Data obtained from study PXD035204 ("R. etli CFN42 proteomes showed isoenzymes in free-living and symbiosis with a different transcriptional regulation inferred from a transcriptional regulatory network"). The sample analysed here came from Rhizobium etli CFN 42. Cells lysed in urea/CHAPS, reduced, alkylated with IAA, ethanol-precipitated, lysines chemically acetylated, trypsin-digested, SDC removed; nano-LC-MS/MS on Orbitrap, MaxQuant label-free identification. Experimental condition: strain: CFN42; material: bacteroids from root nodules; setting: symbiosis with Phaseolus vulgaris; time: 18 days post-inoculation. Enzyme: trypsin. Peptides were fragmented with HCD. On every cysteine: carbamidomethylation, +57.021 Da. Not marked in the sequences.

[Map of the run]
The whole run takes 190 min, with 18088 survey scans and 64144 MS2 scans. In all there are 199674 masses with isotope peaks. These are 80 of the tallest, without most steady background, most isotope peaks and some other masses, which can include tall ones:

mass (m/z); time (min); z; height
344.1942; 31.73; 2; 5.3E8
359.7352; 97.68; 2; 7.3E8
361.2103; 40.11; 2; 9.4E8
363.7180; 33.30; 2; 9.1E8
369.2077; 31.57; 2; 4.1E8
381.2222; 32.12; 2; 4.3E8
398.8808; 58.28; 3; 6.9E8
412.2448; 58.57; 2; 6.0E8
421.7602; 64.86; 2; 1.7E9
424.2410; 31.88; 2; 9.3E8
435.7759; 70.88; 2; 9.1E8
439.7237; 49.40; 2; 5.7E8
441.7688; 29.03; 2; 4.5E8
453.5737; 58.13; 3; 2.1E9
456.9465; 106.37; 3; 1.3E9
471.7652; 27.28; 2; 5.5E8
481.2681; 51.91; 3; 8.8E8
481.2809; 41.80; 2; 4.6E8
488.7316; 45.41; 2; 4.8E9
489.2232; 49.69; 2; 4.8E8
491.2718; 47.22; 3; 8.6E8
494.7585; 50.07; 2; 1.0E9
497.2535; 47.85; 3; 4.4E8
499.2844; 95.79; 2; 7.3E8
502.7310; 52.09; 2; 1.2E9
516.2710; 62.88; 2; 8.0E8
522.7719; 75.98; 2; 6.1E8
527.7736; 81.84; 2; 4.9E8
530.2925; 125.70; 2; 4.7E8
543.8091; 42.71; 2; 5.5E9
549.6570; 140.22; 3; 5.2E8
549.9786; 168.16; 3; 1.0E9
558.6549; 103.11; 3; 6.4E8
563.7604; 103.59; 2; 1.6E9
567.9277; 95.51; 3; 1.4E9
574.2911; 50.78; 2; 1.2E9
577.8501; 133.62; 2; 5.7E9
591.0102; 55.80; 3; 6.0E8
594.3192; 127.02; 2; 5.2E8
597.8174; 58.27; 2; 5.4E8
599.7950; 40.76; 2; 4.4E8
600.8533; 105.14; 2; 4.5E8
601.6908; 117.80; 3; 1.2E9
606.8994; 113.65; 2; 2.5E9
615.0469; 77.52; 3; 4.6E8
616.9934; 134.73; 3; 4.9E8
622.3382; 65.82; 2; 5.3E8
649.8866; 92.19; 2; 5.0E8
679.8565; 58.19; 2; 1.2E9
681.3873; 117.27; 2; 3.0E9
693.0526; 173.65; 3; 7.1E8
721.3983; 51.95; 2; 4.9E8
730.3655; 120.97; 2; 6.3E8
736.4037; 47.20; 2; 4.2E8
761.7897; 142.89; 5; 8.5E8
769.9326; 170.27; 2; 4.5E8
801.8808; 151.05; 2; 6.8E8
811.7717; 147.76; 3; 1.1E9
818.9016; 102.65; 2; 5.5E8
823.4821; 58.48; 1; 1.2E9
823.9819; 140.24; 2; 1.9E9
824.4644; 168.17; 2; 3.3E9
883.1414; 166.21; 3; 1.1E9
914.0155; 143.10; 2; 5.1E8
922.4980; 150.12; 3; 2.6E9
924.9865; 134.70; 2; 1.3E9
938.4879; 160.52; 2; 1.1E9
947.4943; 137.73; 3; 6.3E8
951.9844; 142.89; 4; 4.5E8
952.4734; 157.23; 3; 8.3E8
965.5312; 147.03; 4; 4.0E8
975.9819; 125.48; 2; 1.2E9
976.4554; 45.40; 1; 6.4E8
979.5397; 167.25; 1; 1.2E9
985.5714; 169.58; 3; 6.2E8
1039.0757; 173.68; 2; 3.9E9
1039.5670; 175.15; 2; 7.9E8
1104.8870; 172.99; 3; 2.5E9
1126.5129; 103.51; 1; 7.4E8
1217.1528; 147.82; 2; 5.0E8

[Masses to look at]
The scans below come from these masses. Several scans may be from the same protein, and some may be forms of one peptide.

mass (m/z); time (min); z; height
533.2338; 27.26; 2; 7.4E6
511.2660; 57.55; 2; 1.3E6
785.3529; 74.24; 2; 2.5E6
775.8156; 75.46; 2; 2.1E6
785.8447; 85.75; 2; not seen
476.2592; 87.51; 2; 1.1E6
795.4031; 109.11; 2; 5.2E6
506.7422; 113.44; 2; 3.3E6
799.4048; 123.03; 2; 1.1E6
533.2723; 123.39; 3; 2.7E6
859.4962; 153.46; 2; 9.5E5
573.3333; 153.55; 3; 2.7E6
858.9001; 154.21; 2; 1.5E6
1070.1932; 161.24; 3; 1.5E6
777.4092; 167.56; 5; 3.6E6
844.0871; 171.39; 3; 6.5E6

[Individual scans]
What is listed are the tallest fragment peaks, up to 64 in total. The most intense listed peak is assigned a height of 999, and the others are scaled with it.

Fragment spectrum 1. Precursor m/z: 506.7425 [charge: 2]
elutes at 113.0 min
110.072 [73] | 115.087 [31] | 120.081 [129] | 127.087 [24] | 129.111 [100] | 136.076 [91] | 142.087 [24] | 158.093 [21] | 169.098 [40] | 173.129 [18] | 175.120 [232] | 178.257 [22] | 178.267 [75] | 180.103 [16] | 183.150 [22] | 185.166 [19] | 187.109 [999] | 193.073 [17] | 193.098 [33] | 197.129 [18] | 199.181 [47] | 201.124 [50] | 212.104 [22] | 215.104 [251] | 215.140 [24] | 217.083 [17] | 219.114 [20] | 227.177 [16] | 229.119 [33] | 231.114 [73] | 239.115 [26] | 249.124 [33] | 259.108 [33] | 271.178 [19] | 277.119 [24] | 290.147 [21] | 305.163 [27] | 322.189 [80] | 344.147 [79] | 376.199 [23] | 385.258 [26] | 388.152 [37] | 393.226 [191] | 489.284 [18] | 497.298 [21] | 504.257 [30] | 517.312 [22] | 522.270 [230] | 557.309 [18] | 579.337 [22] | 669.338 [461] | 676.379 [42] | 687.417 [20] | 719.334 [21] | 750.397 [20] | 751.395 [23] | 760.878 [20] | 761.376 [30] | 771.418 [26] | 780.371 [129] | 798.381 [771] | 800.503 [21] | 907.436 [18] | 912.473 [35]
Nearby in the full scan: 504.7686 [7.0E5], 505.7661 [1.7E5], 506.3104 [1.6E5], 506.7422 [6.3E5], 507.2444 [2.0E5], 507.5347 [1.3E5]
Ranking:
  DVEFEAFR - high, 99%
From: Probable peptide ABC transporter, substrate-binding protein (RHE_CH00175, Q2KDT6)
Fragment matches: 187.109 [a2], 798.381 [y6], 669.338 [y5], 215.104 [b2], 175.120 [y1], 522.270 [y4], 393.226 [y3], 780.371 [y6-H2O], 120.081 [imm(F)], 322.189 [y2], 344.147 [b3], 201.124 [VE-CO internal], 249.124 [EF-CO internal], 259.108 [EF-H2O internal], 229.119 [VE internal], 504.257 [y4-H2O], 305.163 [y2-NH3], 277.119 [EF internal], 376.199 [y3-NH3], 158.093 [y1-NH3], 219.114 [AF internal]

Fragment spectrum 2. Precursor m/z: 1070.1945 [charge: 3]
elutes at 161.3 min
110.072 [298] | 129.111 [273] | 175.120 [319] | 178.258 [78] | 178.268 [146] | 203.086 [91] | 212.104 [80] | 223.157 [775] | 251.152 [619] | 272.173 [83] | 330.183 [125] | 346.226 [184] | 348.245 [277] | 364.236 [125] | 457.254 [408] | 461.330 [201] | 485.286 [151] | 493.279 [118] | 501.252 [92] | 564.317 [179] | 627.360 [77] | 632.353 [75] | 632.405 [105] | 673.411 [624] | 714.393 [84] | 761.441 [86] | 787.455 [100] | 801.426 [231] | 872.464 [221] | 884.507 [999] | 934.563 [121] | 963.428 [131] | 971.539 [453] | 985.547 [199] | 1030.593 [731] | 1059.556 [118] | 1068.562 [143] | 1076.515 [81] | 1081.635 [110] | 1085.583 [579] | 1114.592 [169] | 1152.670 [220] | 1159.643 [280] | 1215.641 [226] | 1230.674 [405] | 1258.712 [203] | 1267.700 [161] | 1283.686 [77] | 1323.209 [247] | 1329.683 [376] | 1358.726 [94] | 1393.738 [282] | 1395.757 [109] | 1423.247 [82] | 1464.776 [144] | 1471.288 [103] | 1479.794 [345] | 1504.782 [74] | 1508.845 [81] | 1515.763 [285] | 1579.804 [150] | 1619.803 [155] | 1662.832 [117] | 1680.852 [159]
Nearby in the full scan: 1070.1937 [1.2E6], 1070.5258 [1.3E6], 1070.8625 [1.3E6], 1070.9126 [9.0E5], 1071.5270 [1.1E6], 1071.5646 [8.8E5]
Ranking:
  TVAFN(+0.98)SYKRIDSYFWNTELASSGLPQGR - fairly high, 85%
From: Probable peptide ABC transporter, substrate-binding protein (RHE_CH00175, Q2KDT6)
Fragment matches: 457.254 [y4], 1329.683 [y13], 175.120 [y1], 1515.763 [y14], 801.426 [y8], 1215.641 [y12], 872.464 [y9], 985.547 [y10], 1114.592 [y11], 1068.562 [b9], 493.279 [y10^2], 1662.832 [y15], 714.393 [y7], 627.360 [y6]

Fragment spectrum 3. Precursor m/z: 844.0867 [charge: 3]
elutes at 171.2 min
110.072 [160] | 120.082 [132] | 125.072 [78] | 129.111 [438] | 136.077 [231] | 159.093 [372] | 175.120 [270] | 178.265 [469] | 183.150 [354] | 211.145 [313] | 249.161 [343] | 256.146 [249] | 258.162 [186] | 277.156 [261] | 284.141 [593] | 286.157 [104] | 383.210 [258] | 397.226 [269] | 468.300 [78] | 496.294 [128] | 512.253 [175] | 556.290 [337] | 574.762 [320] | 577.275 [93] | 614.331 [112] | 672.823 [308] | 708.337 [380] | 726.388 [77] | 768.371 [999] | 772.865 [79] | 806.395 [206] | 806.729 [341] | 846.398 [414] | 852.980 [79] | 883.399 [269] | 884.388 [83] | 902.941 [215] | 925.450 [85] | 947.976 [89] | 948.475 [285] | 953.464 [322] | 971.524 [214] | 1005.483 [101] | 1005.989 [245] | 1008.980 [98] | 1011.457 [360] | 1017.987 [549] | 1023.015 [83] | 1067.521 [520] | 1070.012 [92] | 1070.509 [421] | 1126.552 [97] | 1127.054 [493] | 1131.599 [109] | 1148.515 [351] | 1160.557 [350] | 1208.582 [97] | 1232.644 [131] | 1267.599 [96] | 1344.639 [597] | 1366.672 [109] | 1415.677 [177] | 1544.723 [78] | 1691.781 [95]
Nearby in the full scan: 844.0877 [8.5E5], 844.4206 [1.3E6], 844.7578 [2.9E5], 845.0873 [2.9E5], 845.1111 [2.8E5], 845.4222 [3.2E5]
Ranking:
  LPWVETIFEAPVHQDPDFYAR - high, 99%
From: Hypothetical conserved protein (RHE_CH01421, Q2KAB2)
Fragment matches: 768.371 [y6], 1344.639 [y11], 284.141 [PW internal], 1017.987 [y17^2], 1067.521 [y18^2], 846.398 [y14^2], 708.337 [y12^2], 159.093 [imm(W)], 1011.457 [y8], 183.150 [a2], 1148.515 [y9], 1160.557 [y19^2], 806.729 [y20^3+i], 556.290 [y4], 953.464 [y16^2], 574.762 [y9^2], 211.145 [b2], 672.823 [y11^2], 175.120 [y1], 397.226 [b3], 883.399 [y7], 383.210 [PWV internal], 256.146 [PW-CO internal], 136.077 [imm(Y)], 902.941 [y15^2], 806.395 [y20^3], 258.162 [WV-CO internal], 1415.677 [y12], 512.253 [PWVE internal], 110.072 [imm(H)], 120.082 [imm(F)], 496.294 [b4], 286.157 [WV internal], 1008.980 [y17-H2O^2], 1691.781 [y14], 577.275 [PVHQD internal], 772.865 [y13^2], 468.300 [a4], 1544.723 [y13], 726.388 [b6]

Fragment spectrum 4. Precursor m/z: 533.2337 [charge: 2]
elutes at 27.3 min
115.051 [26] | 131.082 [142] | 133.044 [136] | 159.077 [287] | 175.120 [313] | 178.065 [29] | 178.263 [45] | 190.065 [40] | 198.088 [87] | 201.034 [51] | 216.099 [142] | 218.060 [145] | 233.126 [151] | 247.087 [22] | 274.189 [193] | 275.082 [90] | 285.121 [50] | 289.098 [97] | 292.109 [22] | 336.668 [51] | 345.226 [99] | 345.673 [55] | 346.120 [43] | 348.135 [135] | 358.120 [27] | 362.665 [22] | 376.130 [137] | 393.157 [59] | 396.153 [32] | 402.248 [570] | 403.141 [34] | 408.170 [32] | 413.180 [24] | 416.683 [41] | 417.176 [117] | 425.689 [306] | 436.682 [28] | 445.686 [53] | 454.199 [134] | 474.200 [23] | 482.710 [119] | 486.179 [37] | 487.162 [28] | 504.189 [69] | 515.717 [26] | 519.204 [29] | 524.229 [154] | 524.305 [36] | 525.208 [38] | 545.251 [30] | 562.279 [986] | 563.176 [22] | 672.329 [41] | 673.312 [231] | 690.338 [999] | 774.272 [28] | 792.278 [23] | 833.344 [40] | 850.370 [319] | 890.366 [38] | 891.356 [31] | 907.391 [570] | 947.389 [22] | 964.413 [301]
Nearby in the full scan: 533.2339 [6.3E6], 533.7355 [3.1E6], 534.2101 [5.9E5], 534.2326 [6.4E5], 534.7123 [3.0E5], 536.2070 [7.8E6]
Ranking:
  TGGCQCGAVR - high, 99%
From: Hypothetical conserved protein (RHE_CH01421, Q2KAB2)
Fragment matches: 690.338 [y6], 562.279 [y5], 907.391 [y8], 402.248 [y4], 850.370 [y7], 175.120 [y1], 425.689 [y7^2], 964.413 [y9], 159.077 [b2], 673.312 [y6-NH3], 274.189 [y2], 524.229 [precursor-H2O^2], 218.060 [GC internal], 216.099 [b3], 131.082 [a2], 376.130 [b4], 133.044 [imm(C(cam))], 348.135 [a4], 454.199 [y8^2], 482.710 [y9^2], 417.176 [y7-NH3^2], 345.226 [y3], 289.098 [CQ internal], 275.082 [GGC internal], 198.088 [b3-H2O], 504.189 [b5], 345.673 [y6^2], 445.686 [y8-NH3^2], 346.120 [GCQ internal], 833.344 [y7-NH3], 190.065 [GC-CO internal], 890.366 [y8-NH3], 486.179 [b5-H2O], 403.141 [GGCQ internal], 891.356 [b9], 545.251 [y5-NH3], 487.162 [b5-NH3], 774.272 [b8-H2O], 358.120 [b4-H2O], 115.051 [GG internal], 792.278 [b8], 474.200 [y9-NH3^2], 947.389 [y9-NH3]

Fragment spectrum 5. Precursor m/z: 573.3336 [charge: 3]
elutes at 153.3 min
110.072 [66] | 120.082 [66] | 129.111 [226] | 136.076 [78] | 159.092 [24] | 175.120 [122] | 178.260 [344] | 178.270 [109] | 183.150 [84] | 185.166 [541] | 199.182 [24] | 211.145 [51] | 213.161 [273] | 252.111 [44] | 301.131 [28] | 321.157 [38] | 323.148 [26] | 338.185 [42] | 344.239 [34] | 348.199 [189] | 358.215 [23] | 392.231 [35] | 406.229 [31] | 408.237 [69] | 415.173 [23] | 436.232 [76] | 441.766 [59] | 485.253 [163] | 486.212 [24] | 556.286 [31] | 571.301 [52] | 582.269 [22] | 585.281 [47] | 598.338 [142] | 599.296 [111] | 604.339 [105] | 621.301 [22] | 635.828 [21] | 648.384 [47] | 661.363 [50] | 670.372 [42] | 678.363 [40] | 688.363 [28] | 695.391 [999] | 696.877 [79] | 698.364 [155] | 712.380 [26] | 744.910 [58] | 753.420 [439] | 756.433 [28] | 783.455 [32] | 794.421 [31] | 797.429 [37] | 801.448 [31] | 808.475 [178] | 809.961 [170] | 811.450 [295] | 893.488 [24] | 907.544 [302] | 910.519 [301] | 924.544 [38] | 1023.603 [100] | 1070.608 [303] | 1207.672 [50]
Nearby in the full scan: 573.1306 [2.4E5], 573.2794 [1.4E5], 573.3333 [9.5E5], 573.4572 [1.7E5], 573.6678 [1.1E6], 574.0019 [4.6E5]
Ranking:
  VLLANHYVIPLFYR - high, 99%
From: Probable peptide ABC transporter, substrate-binding protein (RHE_CH00175, Q2KDT6)
Fragment matches: 695.391 [y5], 185.166 [a2], 753.420 [y12^2], 1070.608 [y8], 907.544 [y7], 910.519 [b8], 811.450 [b7], 213.161 [b2], 348.199 [y5^2], 808.475 [y6], 809.961 [y13^2], 485.253 [y3], 598.338 [y4], 175.120 [y1], 604.339 [y9^2], 1023.603 [b9], 183.150 [IP-CO internal], 696.877 [y11^2], 136.076 [imm(Y)], 436.232 [LANH internal], 120.082 [imm(F)], 110.072 [imm(H)], 744.910 [y12-NH3^2], 211.145 [IP internal], 1207.672 [y9], 661.363 [y10^2], 648.384 [b6], 252.111 [NH internal], 338.185 [y2], 678.363 [y5-NH3], 321.157 [y2-NH3], 783.455 [a7], 794.421 [b7-NH3], 406.229 [b7^2], 801.448 [y13-NH3^2], 301.131 [HY internal], 688.363 [y11-NH3^2], 323.148 [ANH internal], 486.212 [ANHY internal], 893.488 [b8-NH3], 415.173 [NHY internal], 358.215 [PLF internal]

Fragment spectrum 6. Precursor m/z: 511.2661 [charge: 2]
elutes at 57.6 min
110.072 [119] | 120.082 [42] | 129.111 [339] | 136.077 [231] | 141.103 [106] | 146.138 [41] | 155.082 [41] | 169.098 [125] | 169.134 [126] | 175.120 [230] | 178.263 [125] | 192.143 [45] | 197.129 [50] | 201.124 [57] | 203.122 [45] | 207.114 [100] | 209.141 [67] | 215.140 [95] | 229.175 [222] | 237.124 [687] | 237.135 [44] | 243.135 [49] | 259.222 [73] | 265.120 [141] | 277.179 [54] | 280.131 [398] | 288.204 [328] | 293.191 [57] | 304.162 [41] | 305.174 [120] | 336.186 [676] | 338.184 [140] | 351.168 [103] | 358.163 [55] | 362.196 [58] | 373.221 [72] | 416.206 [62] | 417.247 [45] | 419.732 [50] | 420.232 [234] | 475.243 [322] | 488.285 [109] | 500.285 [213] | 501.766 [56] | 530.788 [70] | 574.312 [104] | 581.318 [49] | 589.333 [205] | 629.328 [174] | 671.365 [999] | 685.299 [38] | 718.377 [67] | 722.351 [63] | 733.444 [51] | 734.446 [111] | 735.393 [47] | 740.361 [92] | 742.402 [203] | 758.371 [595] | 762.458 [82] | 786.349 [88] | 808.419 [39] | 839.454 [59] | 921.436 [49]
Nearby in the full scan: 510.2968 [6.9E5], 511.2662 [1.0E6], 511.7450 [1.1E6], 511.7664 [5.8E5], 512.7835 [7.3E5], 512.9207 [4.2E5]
Ranking:
  (-17.03)-QAPAPVHYR - high, 99%
From: Alpha/beta hydrolase protein (RHE_PE00174, Q2K0G7)
Fragment matches: 671.365 [y5], 336.186 [y5^2], 280.131 [b3], 475.243 [y3], 420.232 [y7^2], 136.077 [imm(Y)], 175.120 [y1], 742.402 [y6], 338.184 [y2], 169.134 [PV-CO internal], 169.098 [AP internal], 110.072 [imm(H)], 141.103 [AP-CO internal], 574.312 [y4], 351.168 [b4], 209.141 [VH-CO internal], 839.454 [y7], 197.129 [PV internal], 237.135 [VH internal], 155.082 [a2]

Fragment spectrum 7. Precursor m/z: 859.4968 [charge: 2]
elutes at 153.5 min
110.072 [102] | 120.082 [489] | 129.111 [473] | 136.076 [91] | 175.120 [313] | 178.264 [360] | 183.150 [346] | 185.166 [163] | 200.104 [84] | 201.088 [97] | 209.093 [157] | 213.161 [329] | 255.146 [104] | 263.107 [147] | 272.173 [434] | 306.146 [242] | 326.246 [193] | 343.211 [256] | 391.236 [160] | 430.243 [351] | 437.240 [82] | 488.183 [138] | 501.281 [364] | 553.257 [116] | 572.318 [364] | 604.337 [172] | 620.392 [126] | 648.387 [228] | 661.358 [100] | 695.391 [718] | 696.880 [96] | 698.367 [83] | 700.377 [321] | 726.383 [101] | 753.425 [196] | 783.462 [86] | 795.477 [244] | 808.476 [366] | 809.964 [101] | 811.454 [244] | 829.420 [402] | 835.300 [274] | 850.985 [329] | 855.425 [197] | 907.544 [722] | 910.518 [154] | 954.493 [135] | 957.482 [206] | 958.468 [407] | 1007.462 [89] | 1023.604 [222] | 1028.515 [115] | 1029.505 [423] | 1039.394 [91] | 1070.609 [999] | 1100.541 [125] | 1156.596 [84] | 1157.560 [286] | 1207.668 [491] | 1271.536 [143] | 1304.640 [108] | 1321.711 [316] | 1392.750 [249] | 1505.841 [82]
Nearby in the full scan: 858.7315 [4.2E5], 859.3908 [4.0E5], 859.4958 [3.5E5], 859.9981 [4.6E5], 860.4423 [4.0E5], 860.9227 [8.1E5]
The same neutral mass as scan 5, in a different charge state and at about the same time. Recurring here: scan 5's y7, y8, y9, y9^2, y10^2, y11^2, y12^2 and y13^2.
Ranking:
  VLLANHYVIPLFYR - high, 99%
From: Probable peptide ABC transporter, substrate-binding protein (RHE_CH00175, Q2KDT6)
Fragment matches: 1070.609 [y8], 907.544 [y7], 695.391 [y5], 1207.668 [y9], 120.082 [imm(F)], 808.476 [y6], 213.161 [b2], 850.985 [precursor-NH3^2], 1321.711 [y10], 175.120 [y1], 1392.750 [y11], 811.454 [b7], 648.387 [b6], 1023.604 [b9], 753.425 [y12^2], 326.246 [b3], 604.337 [y9^2], 185.166 [a2], 910.518 [b8], 620.392 [a6], 110.072 [imm(H)], 809.964 [y13^2], 661.358 [y10^2], 696.880 [y11^2], 136.076 [imm(Y)], 1505.841 [y12]

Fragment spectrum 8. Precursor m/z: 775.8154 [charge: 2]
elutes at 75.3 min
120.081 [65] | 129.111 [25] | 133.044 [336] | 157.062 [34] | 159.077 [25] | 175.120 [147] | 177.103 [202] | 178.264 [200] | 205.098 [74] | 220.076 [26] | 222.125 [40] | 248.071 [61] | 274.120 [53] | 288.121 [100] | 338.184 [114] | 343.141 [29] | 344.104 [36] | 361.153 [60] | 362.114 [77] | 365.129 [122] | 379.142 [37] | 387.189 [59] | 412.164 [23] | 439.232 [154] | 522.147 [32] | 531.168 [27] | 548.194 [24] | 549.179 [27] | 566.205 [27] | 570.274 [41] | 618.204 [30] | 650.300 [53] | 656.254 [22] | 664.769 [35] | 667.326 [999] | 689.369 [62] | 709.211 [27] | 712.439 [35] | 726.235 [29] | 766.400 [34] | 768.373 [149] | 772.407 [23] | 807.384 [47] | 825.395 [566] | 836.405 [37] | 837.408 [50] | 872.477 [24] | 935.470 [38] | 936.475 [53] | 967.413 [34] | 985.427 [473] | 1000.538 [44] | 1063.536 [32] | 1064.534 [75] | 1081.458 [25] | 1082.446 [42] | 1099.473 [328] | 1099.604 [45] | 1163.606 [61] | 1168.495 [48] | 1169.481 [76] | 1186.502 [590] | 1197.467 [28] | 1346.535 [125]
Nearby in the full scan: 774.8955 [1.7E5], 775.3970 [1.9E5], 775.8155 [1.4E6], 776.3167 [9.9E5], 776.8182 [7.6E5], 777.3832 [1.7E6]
Ranking:
  GFCSNCGTPMTYR - high, 99%
From: Hypothetical conserved protein (RHE_CH01421, Q2KAB2)
Fragment matches: 667.326 [y5], 1186.502 [y10], 825.395 [y7], 985.427 [y8], 133.044 [imm(C(cam))], 1099.473 [y9], 177.103 [a2], 439.232 [y3], 768.373 [y6], 175.120 [y1], 1346.535 [y11], 365.129 [b3], 338.184 [y2], 362.114 [CSN internal], 1169.481 [y10-NH3], 205.098 [b2], 120.081 [imm(F)], 248.071 [CS internal], 650.300 [y5-NH3], 1168.495 [y10-H2O], 807.384 [y7-H2O], 1082.446 [y9-NH3], 570.274 [y4], 344.104 [CSN-H2O internal], 664.769 [y11-H2O^2], 967.413 [y8-H2O], 522.147 [CSNC internal], 726.235 [b6], 566.205 [b5], 549.179 [b5-NH3], 709.211 [b6-NH3], 220.076 [CS-CO internal], 159.077 [GT internal], 1081.458 [y9-H2O], 548.194 [b5-H2O]

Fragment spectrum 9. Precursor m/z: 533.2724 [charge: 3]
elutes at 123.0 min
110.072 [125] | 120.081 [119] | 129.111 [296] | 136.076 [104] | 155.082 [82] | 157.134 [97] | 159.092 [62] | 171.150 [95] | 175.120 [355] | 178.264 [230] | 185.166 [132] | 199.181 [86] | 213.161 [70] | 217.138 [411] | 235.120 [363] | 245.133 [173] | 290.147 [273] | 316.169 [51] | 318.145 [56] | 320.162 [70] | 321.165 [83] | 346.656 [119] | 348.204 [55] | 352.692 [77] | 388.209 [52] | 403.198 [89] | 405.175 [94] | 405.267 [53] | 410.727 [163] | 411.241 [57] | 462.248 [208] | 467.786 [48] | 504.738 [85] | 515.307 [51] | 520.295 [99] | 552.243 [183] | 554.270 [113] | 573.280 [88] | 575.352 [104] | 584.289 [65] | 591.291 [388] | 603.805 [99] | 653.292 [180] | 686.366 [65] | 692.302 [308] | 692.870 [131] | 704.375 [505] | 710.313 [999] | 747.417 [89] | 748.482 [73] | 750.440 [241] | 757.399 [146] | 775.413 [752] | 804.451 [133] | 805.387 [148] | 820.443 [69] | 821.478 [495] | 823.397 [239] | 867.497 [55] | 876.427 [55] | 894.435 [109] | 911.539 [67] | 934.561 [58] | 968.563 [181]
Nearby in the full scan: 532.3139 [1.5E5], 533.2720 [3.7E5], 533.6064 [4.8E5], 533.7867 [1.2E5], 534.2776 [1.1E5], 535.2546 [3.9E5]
Ranking:
  HPGGLELAIGTFDDR - high, 99%
From: Hypothetical conserved protein (RHE_CH01421, Q2KAB2)
Fragment matches: 710.313 [y6], 775.413 [b8], 704.375 [b7], 591.291 [b6], 235.120 [b2], 175.120 [y1], 692.302 [y6-H2O], 290.147 [y2], 823.397 [y7], 462.248 [b5], 552.243 [y4], 653.292 [y5], 805.387 [y7-H2O], 757.399 [b8-H2O], 110.072 [imm(H)], 346.656 [y6-H2O^2], 120.081 [imm(F)], 894.435 [y8], 405.175 [y3], 747.417 [a8], 403.198 [y7-H2O^2], 573.280 [b6-H2O], 155.082 [PG internal], 352.692 [b7^2], 686.366 [b7-H2O], 318.145 [y5-H2O^2], 876.427 [y8-H2O], 388.209 [b8^2]

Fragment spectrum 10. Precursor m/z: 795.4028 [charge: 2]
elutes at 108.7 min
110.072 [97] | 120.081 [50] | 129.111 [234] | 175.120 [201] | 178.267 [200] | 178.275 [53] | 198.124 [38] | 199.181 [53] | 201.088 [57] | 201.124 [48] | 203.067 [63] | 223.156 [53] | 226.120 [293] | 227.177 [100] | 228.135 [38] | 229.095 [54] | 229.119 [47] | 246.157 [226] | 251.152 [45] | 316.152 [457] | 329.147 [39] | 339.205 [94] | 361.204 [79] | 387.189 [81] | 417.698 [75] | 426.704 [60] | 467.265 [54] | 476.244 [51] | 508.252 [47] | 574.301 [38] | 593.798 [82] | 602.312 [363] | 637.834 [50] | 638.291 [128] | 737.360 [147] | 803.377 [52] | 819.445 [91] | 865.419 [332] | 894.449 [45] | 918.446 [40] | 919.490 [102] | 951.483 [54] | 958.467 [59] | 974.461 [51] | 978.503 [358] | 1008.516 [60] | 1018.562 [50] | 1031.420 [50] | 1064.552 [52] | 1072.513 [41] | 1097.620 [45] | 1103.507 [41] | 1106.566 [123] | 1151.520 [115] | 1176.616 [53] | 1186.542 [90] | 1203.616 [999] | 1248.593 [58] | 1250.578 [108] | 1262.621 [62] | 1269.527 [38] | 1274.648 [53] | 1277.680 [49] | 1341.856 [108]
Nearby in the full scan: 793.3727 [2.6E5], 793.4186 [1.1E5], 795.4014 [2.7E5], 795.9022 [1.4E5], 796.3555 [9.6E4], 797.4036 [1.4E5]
Ranking:
  SDLAPQIQVNYDAR - high, 99%
From: Hypothetical conserved protein (RHE_CH01421, Q2KAB2)
Fragment matches: 1203.616 [y10], 316.152 [b3], 602.312 [y10^2], 978.503 [y8], 865.419 [y7], 226.120 [PQ internal], 246.157 [y2], 175.120 [y1], 737.360 [y6], 638.291 [y5], 1106.566 [y9], 339.205 [PQI internal], 593.798 [y10-NH3^2], 387.189 [b4], 203.067 [b2], 467.265 [PQIQ internal], 1274.648 [y11], 637.834 [y11^2], 201.124 [DL-CO internal], 229.119 [DL internal], 198.124 [PQ-CO internal], 228.135 [QV internal]

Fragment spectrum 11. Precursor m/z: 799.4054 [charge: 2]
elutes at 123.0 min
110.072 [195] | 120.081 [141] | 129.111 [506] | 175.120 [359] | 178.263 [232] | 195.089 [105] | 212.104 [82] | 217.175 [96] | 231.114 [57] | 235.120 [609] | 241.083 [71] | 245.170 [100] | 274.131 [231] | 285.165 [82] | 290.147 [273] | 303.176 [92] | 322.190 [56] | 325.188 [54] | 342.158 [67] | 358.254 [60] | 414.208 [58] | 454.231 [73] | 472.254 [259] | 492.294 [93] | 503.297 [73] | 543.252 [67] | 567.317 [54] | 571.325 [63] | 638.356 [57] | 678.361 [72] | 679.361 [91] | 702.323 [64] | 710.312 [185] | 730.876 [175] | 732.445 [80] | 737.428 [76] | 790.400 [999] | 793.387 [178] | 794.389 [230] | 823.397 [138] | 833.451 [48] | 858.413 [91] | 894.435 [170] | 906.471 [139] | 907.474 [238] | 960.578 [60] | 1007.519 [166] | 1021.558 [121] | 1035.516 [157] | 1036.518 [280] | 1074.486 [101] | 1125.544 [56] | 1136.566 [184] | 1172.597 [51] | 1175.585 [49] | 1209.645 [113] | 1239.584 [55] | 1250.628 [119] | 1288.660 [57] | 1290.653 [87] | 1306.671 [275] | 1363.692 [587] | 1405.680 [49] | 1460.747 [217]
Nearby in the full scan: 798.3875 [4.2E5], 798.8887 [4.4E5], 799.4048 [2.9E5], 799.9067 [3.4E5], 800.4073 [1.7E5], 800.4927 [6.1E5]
Same neutral mass as scan 9, at another charge and at about the same time. Shared peaks include that scan's b2, y1, y2, y6, y7 and y8.
Ranking:
  HPGGLELAIGTFDDR - high, 99%
From: Hypothetical conserved protein (RHE_CH01421, Q2KAB2)
Fragment matches: 790.400 [precursor-H2O^2], 235.120 [b2], 1363.692 [y13], 175.120 [y1], 1306.671 [y12], 290.147 [y2], 274.131 [b3-H2O], 1460.747 [y14], 110.072 [imm(H)], 710.312 [y6], 1136.566 [y10], 730.876 [y14^2], 894.435 [y8], 1007.519 [y9], 120.081 [imm(F)], 823.397 [y7], 1290.653 [b13-H2O], 212.104 [PGG internal], 454.231 [PGGLE internal], 1288.660 [y12-H2O], 325.188 [PGGL internal], 567.317 [PGGLEL internal], 1405.680 [b14-H2O]

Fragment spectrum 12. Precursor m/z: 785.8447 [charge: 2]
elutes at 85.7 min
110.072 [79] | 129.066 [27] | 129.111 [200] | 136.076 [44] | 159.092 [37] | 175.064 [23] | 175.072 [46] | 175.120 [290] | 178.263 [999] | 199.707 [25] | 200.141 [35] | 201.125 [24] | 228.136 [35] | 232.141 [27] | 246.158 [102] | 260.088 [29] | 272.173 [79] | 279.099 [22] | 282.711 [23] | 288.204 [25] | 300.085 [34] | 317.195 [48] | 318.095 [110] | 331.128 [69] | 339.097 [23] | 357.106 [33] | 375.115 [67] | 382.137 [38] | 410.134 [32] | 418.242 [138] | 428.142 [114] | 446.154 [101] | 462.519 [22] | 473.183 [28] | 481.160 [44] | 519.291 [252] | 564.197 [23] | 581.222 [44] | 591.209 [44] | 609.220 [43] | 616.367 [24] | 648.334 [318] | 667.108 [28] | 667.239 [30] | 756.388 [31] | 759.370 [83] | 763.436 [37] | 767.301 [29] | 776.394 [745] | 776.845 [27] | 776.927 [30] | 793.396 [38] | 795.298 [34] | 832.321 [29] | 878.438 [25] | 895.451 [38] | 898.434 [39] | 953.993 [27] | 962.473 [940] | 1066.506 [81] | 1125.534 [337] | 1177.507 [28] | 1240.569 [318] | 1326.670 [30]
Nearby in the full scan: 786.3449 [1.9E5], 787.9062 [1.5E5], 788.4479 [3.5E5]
Ranking:
  AGN(+0.98)SDYWQETTAAR - high, 98%
From: Probable peptide ABC transporter, substrate-binding protein (RHE_CH00175, Q2KDT6)
Fragment matches: 962.473 [y8], 776.394 [y7], 1125.534 [y9], 648.334 [y6], 1240.569 [y10], 175.120 [y1], 519.291 [y5], 418.242 [y4], 428.142 [b5-H2O], 318.095 [N(+0.98)SD internal], 246.158 [y2], 446.154 [b5], 759.370 [y7-NH3], 331.128 [b4], 375.115 [GN(+0.98)SD internal], 317.195 [y3], 136.076 [imm(Y)], 591.209 [b6-H2O], 481.160 [N(+0.98)SDY internal], 581.222 [a6], 609.220 [b6], 159.092 [imm(W)], 300.085 [N(+0.98)SD-H2O internal], 795.298 [b7], 767.301 [a7], 260.088 [GN(+0.98)S internal], 776.845 [precursor-H2O^2], 129.066 [b2], 279.099 [DY internal]

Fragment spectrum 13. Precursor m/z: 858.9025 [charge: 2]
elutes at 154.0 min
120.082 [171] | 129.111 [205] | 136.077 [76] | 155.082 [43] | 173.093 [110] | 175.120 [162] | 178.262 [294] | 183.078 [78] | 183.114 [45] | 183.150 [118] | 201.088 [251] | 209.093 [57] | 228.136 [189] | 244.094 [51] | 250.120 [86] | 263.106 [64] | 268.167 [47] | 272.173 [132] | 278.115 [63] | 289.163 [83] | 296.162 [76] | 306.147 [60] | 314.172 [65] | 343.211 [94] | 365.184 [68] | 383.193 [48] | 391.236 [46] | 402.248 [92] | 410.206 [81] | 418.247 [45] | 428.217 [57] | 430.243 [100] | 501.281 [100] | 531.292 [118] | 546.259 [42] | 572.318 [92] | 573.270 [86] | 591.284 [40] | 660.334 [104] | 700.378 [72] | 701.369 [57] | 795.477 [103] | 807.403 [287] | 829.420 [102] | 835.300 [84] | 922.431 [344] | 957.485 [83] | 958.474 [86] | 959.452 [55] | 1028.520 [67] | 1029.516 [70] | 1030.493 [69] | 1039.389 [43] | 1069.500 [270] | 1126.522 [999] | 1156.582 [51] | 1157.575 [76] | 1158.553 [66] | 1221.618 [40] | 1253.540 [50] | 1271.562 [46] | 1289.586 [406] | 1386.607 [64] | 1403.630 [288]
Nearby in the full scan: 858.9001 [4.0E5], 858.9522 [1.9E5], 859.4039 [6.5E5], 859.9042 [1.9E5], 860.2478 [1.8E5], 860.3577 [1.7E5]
Ranking:
  EALNYGFDFEELNR - high, 99%
From: Probable peptide ABC transporter, substrate-binding protein (RHE_CH00175, Q2KDT6)
Fragment matches: 1126.522 [y9], 1289.586 [y10], 922.431 [y7], 1403.630 [y11], 807.403 [y6], 1069.500 [y8], 201.088 [b2], 228.136 [LN internal], 120.082 [imm(F)], 175.120 [y1], 531.292 [y4], 173.093 [a2], 660.334 [y5], 402.248 [y3], 250.120 [NY-CO internal], 573.270 [b5-H2O], 289.163 [y2], 410.206 [b4-H2O], 183.078 [b2-H2O], 136.077 [imm(Y)], 296.162 [b3-H2O], 314.172 [b3], 263.106 [FD internal], 1386.607 [y11-NH3], 278.115 [NY internal], 428.217 [b4], 591.284 [b5]

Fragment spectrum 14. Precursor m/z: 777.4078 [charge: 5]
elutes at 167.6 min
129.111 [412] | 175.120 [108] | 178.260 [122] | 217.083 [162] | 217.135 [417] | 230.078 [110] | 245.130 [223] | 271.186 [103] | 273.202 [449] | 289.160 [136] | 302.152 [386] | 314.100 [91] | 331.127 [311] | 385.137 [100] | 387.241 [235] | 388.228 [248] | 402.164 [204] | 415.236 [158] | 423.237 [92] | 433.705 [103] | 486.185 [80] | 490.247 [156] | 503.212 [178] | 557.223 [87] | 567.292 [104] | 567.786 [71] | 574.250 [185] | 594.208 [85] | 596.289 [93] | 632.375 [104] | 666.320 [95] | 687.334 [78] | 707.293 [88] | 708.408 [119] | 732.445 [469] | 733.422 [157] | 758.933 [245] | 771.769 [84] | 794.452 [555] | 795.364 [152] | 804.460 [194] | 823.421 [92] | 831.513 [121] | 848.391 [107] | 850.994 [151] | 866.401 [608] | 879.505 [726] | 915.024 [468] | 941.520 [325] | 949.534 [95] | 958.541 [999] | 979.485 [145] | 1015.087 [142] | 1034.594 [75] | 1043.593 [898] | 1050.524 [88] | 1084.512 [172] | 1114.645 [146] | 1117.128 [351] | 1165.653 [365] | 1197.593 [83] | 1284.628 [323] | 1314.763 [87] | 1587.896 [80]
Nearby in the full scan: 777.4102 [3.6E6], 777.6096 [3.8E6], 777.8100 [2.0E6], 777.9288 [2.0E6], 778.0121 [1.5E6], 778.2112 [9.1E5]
Ranking: no reliable match

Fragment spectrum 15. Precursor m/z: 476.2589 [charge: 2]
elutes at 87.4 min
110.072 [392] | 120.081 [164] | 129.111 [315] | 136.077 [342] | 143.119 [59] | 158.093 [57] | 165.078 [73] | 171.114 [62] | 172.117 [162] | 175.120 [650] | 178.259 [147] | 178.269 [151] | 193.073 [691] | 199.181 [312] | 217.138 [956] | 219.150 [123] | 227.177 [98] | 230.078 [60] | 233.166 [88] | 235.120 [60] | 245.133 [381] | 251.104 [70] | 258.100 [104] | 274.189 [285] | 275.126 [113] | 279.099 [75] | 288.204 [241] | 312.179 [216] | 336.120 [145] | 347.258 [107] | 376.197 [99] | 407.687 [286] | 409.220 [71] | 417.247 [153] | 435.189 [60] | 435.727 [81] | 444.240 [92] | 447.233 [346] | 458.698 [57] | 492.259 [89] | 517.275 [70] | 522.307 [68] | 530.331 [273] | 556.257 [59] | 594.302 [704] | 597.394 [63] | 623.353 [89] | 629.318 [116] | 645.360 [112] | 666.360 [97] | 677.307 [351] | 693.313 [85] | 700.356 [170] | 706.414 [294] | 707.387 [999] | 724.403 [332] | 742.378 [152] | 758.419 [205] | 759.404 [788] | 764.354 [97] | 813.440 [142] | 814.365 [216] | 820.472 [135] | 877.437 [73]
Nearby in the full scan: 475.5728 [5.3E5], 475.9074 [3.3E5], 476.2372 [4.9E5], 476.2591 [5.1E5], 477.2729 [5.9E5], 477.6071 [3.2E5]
Ranking:
  MIIFASNR - high, 99%
From: Probable peptide ABC transporter, substrate-binding protein (RHE_CH00175, Q2KDT6)
Fragment matches: 707.387 [y6], 217.138 [a2], 594.302 [y5], 175.120 [y1], 245.133 [b2], 447.233 [y4], 120.081 [imm(F)], 820.472 [y7], 376.197 [y3], 158.093 [y1-NH3]
Probably co-isolated: LLTTIAYR (2+, m/z 475.79): 227.177 [b2], 409.220 [y3], 522.307 [y4], 623.353 [y5], 724.403 [y6]

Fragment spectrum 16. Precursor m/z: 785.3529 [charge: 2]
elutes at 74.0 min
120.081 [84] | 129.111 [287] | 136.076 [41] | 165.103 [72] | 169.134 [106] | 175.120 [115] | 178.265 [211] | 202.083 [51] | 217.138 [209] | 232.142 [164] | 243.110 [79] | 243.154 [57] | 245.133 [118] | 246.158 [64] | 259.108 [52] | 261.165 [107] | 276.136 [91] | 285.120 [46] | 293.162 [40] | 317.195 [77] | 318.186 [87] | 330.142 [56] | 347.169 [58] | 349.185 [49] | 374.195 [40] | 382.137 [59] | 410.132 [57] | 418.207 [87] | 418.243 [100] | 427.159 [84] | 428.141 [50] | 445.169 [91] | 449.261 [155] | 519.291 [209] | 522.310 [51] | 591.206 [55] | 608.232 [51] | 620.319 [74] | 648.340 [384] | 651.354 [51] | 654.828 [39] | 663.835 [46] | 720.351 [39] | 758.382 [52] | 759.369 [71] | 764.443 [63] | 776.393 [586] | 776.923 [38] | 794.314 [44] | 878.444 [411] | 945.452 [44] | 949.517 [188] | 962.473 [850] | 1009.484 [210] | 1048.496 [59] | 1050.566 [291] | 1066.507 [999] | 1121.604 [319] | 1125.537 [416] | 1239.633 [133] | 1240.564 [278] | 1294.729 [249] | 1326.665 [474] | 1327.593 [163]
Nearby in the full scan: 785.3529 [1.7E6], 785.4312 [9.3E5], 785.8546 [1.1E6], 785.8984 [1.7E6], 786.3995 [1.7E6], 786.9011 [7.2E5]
Against scan 12, this peptide measures about 0.98 Da lighter. Shared peaks include that scan's y3, y4, y5, y6, y7, y8, y9 and y10. Moved by the same mass: that scan's b4 to 330.142, b5 to 445.169, b6 to 608.232, b7 to 794.314.
Ranking:
  AGNSDYWQETTAAR - high, 99%
From: Probable peptide ABC transporter, substrate-binding protein (RHE_CH00175, Q2KDT6)
Fragment matches: 962.473 [y8], 776.393 [y7], 1125.537 [y9], 648.340 [y6], 1240.564 [y10], 519.291 [y5], 1327.593 [y11], 175.120 [y1], 418.243 [y4], 445.169 [b5], 427.159 [b5-H2O], 243.110 [b3], 317.195 [y3], 759.369 [y7-NH3], 246.158 [y2], 330.142 [b4], 591.206 [b6-NH3], 758.382 [y7-H2O], 608.232 [b6], 428.141 [b5-NH3], 794.314 [b7], 945.452 [y8-NH3], 136.076 [imm(Y)]

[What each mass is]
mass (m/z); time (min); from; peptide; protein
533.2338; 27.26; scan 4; TGGCQCGAVR; Hypothetical conserved protein (Q2KAB2)
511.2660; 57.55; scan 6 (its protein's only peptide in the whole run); (-17.03)-QAPAPVHYR; Alpha/beta hydrolase protein (Q2K0G7) (rests on one peptide)
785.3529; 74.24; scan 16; AGNSDYWQETTAAR; Probable peptide ABC transporter, substrate-binding protein (Q2KDT6)
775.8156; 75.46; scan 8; GFCSNCGTPMTYR; Hypothetical conserved protein (Q2KAB2)
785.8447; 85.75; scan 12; AGN(+0.98)SDYWQETTAAR; Probable peptide ABC transporter, substrate-binding protein (Q2KDT6)
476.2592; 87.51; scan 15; MIIFASNR; Probable peptide ABC transporter, substrate-binding protein (Q2KDT6)
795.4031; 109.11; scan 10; SDLAPQIQVNYDAR; Hypothetical conserved protein (Q2KAB2)
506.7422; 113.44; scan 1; DVEFEAFR; Probable peptide ABC transporter, substrate-binding protein (Q2KDT6)
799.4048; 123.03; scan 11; HPGGLELAIGTFDDR; Hypothetical conserved protein (Q2KAB2)
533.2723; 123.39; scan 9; HPGGLELAIGTFDDR; Hypothetical conserved protein (Q2KAB2)
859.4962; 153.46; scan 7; VLLANHYVIPLFYR; Probable peptide ABC transporter, substrate-binding protein (Q2KDT6)
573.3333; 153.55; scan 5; VLLANHYVIPLFYR; Probable peptide ABC transporter, substrate-binding protein (Q2KDT6)
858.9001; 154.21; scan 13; EALNYGFDFEELNR; Probable peptide ABC transporter, substrate-binding protein (Q2KDT6)
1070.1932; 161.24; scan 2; TVAFN(+0.98)SYKRIDSYFWNTELASSGLPQGR; Probable peptide ABC transporter, substrate-binding protein (Q2KDT6)
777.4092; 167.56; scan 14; no label; -
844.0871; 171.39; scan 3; LPWVETIFEAPVHQDPDFYAR; Hypothetical conserved protein (Q2KAB2)

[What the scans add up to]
- Scans 1, 2, 5, 7, 12, 13, 15 and 16: 6 peptides of Probable peptide ABC transporter, substrate-binding protein (RHE_CH00175, Q2KDT6). These scans cover residues 272-293, 342-383, 543-550 and 563-576 of its 610 residues.
- Scans 3, 4, 8, 9, 10 and 11: 5 peptides of Hypothetical conserved protein (RHE_CH01421, Q2KAB2). These scans cover residues 7-16 and 72-134 of its 158 residues.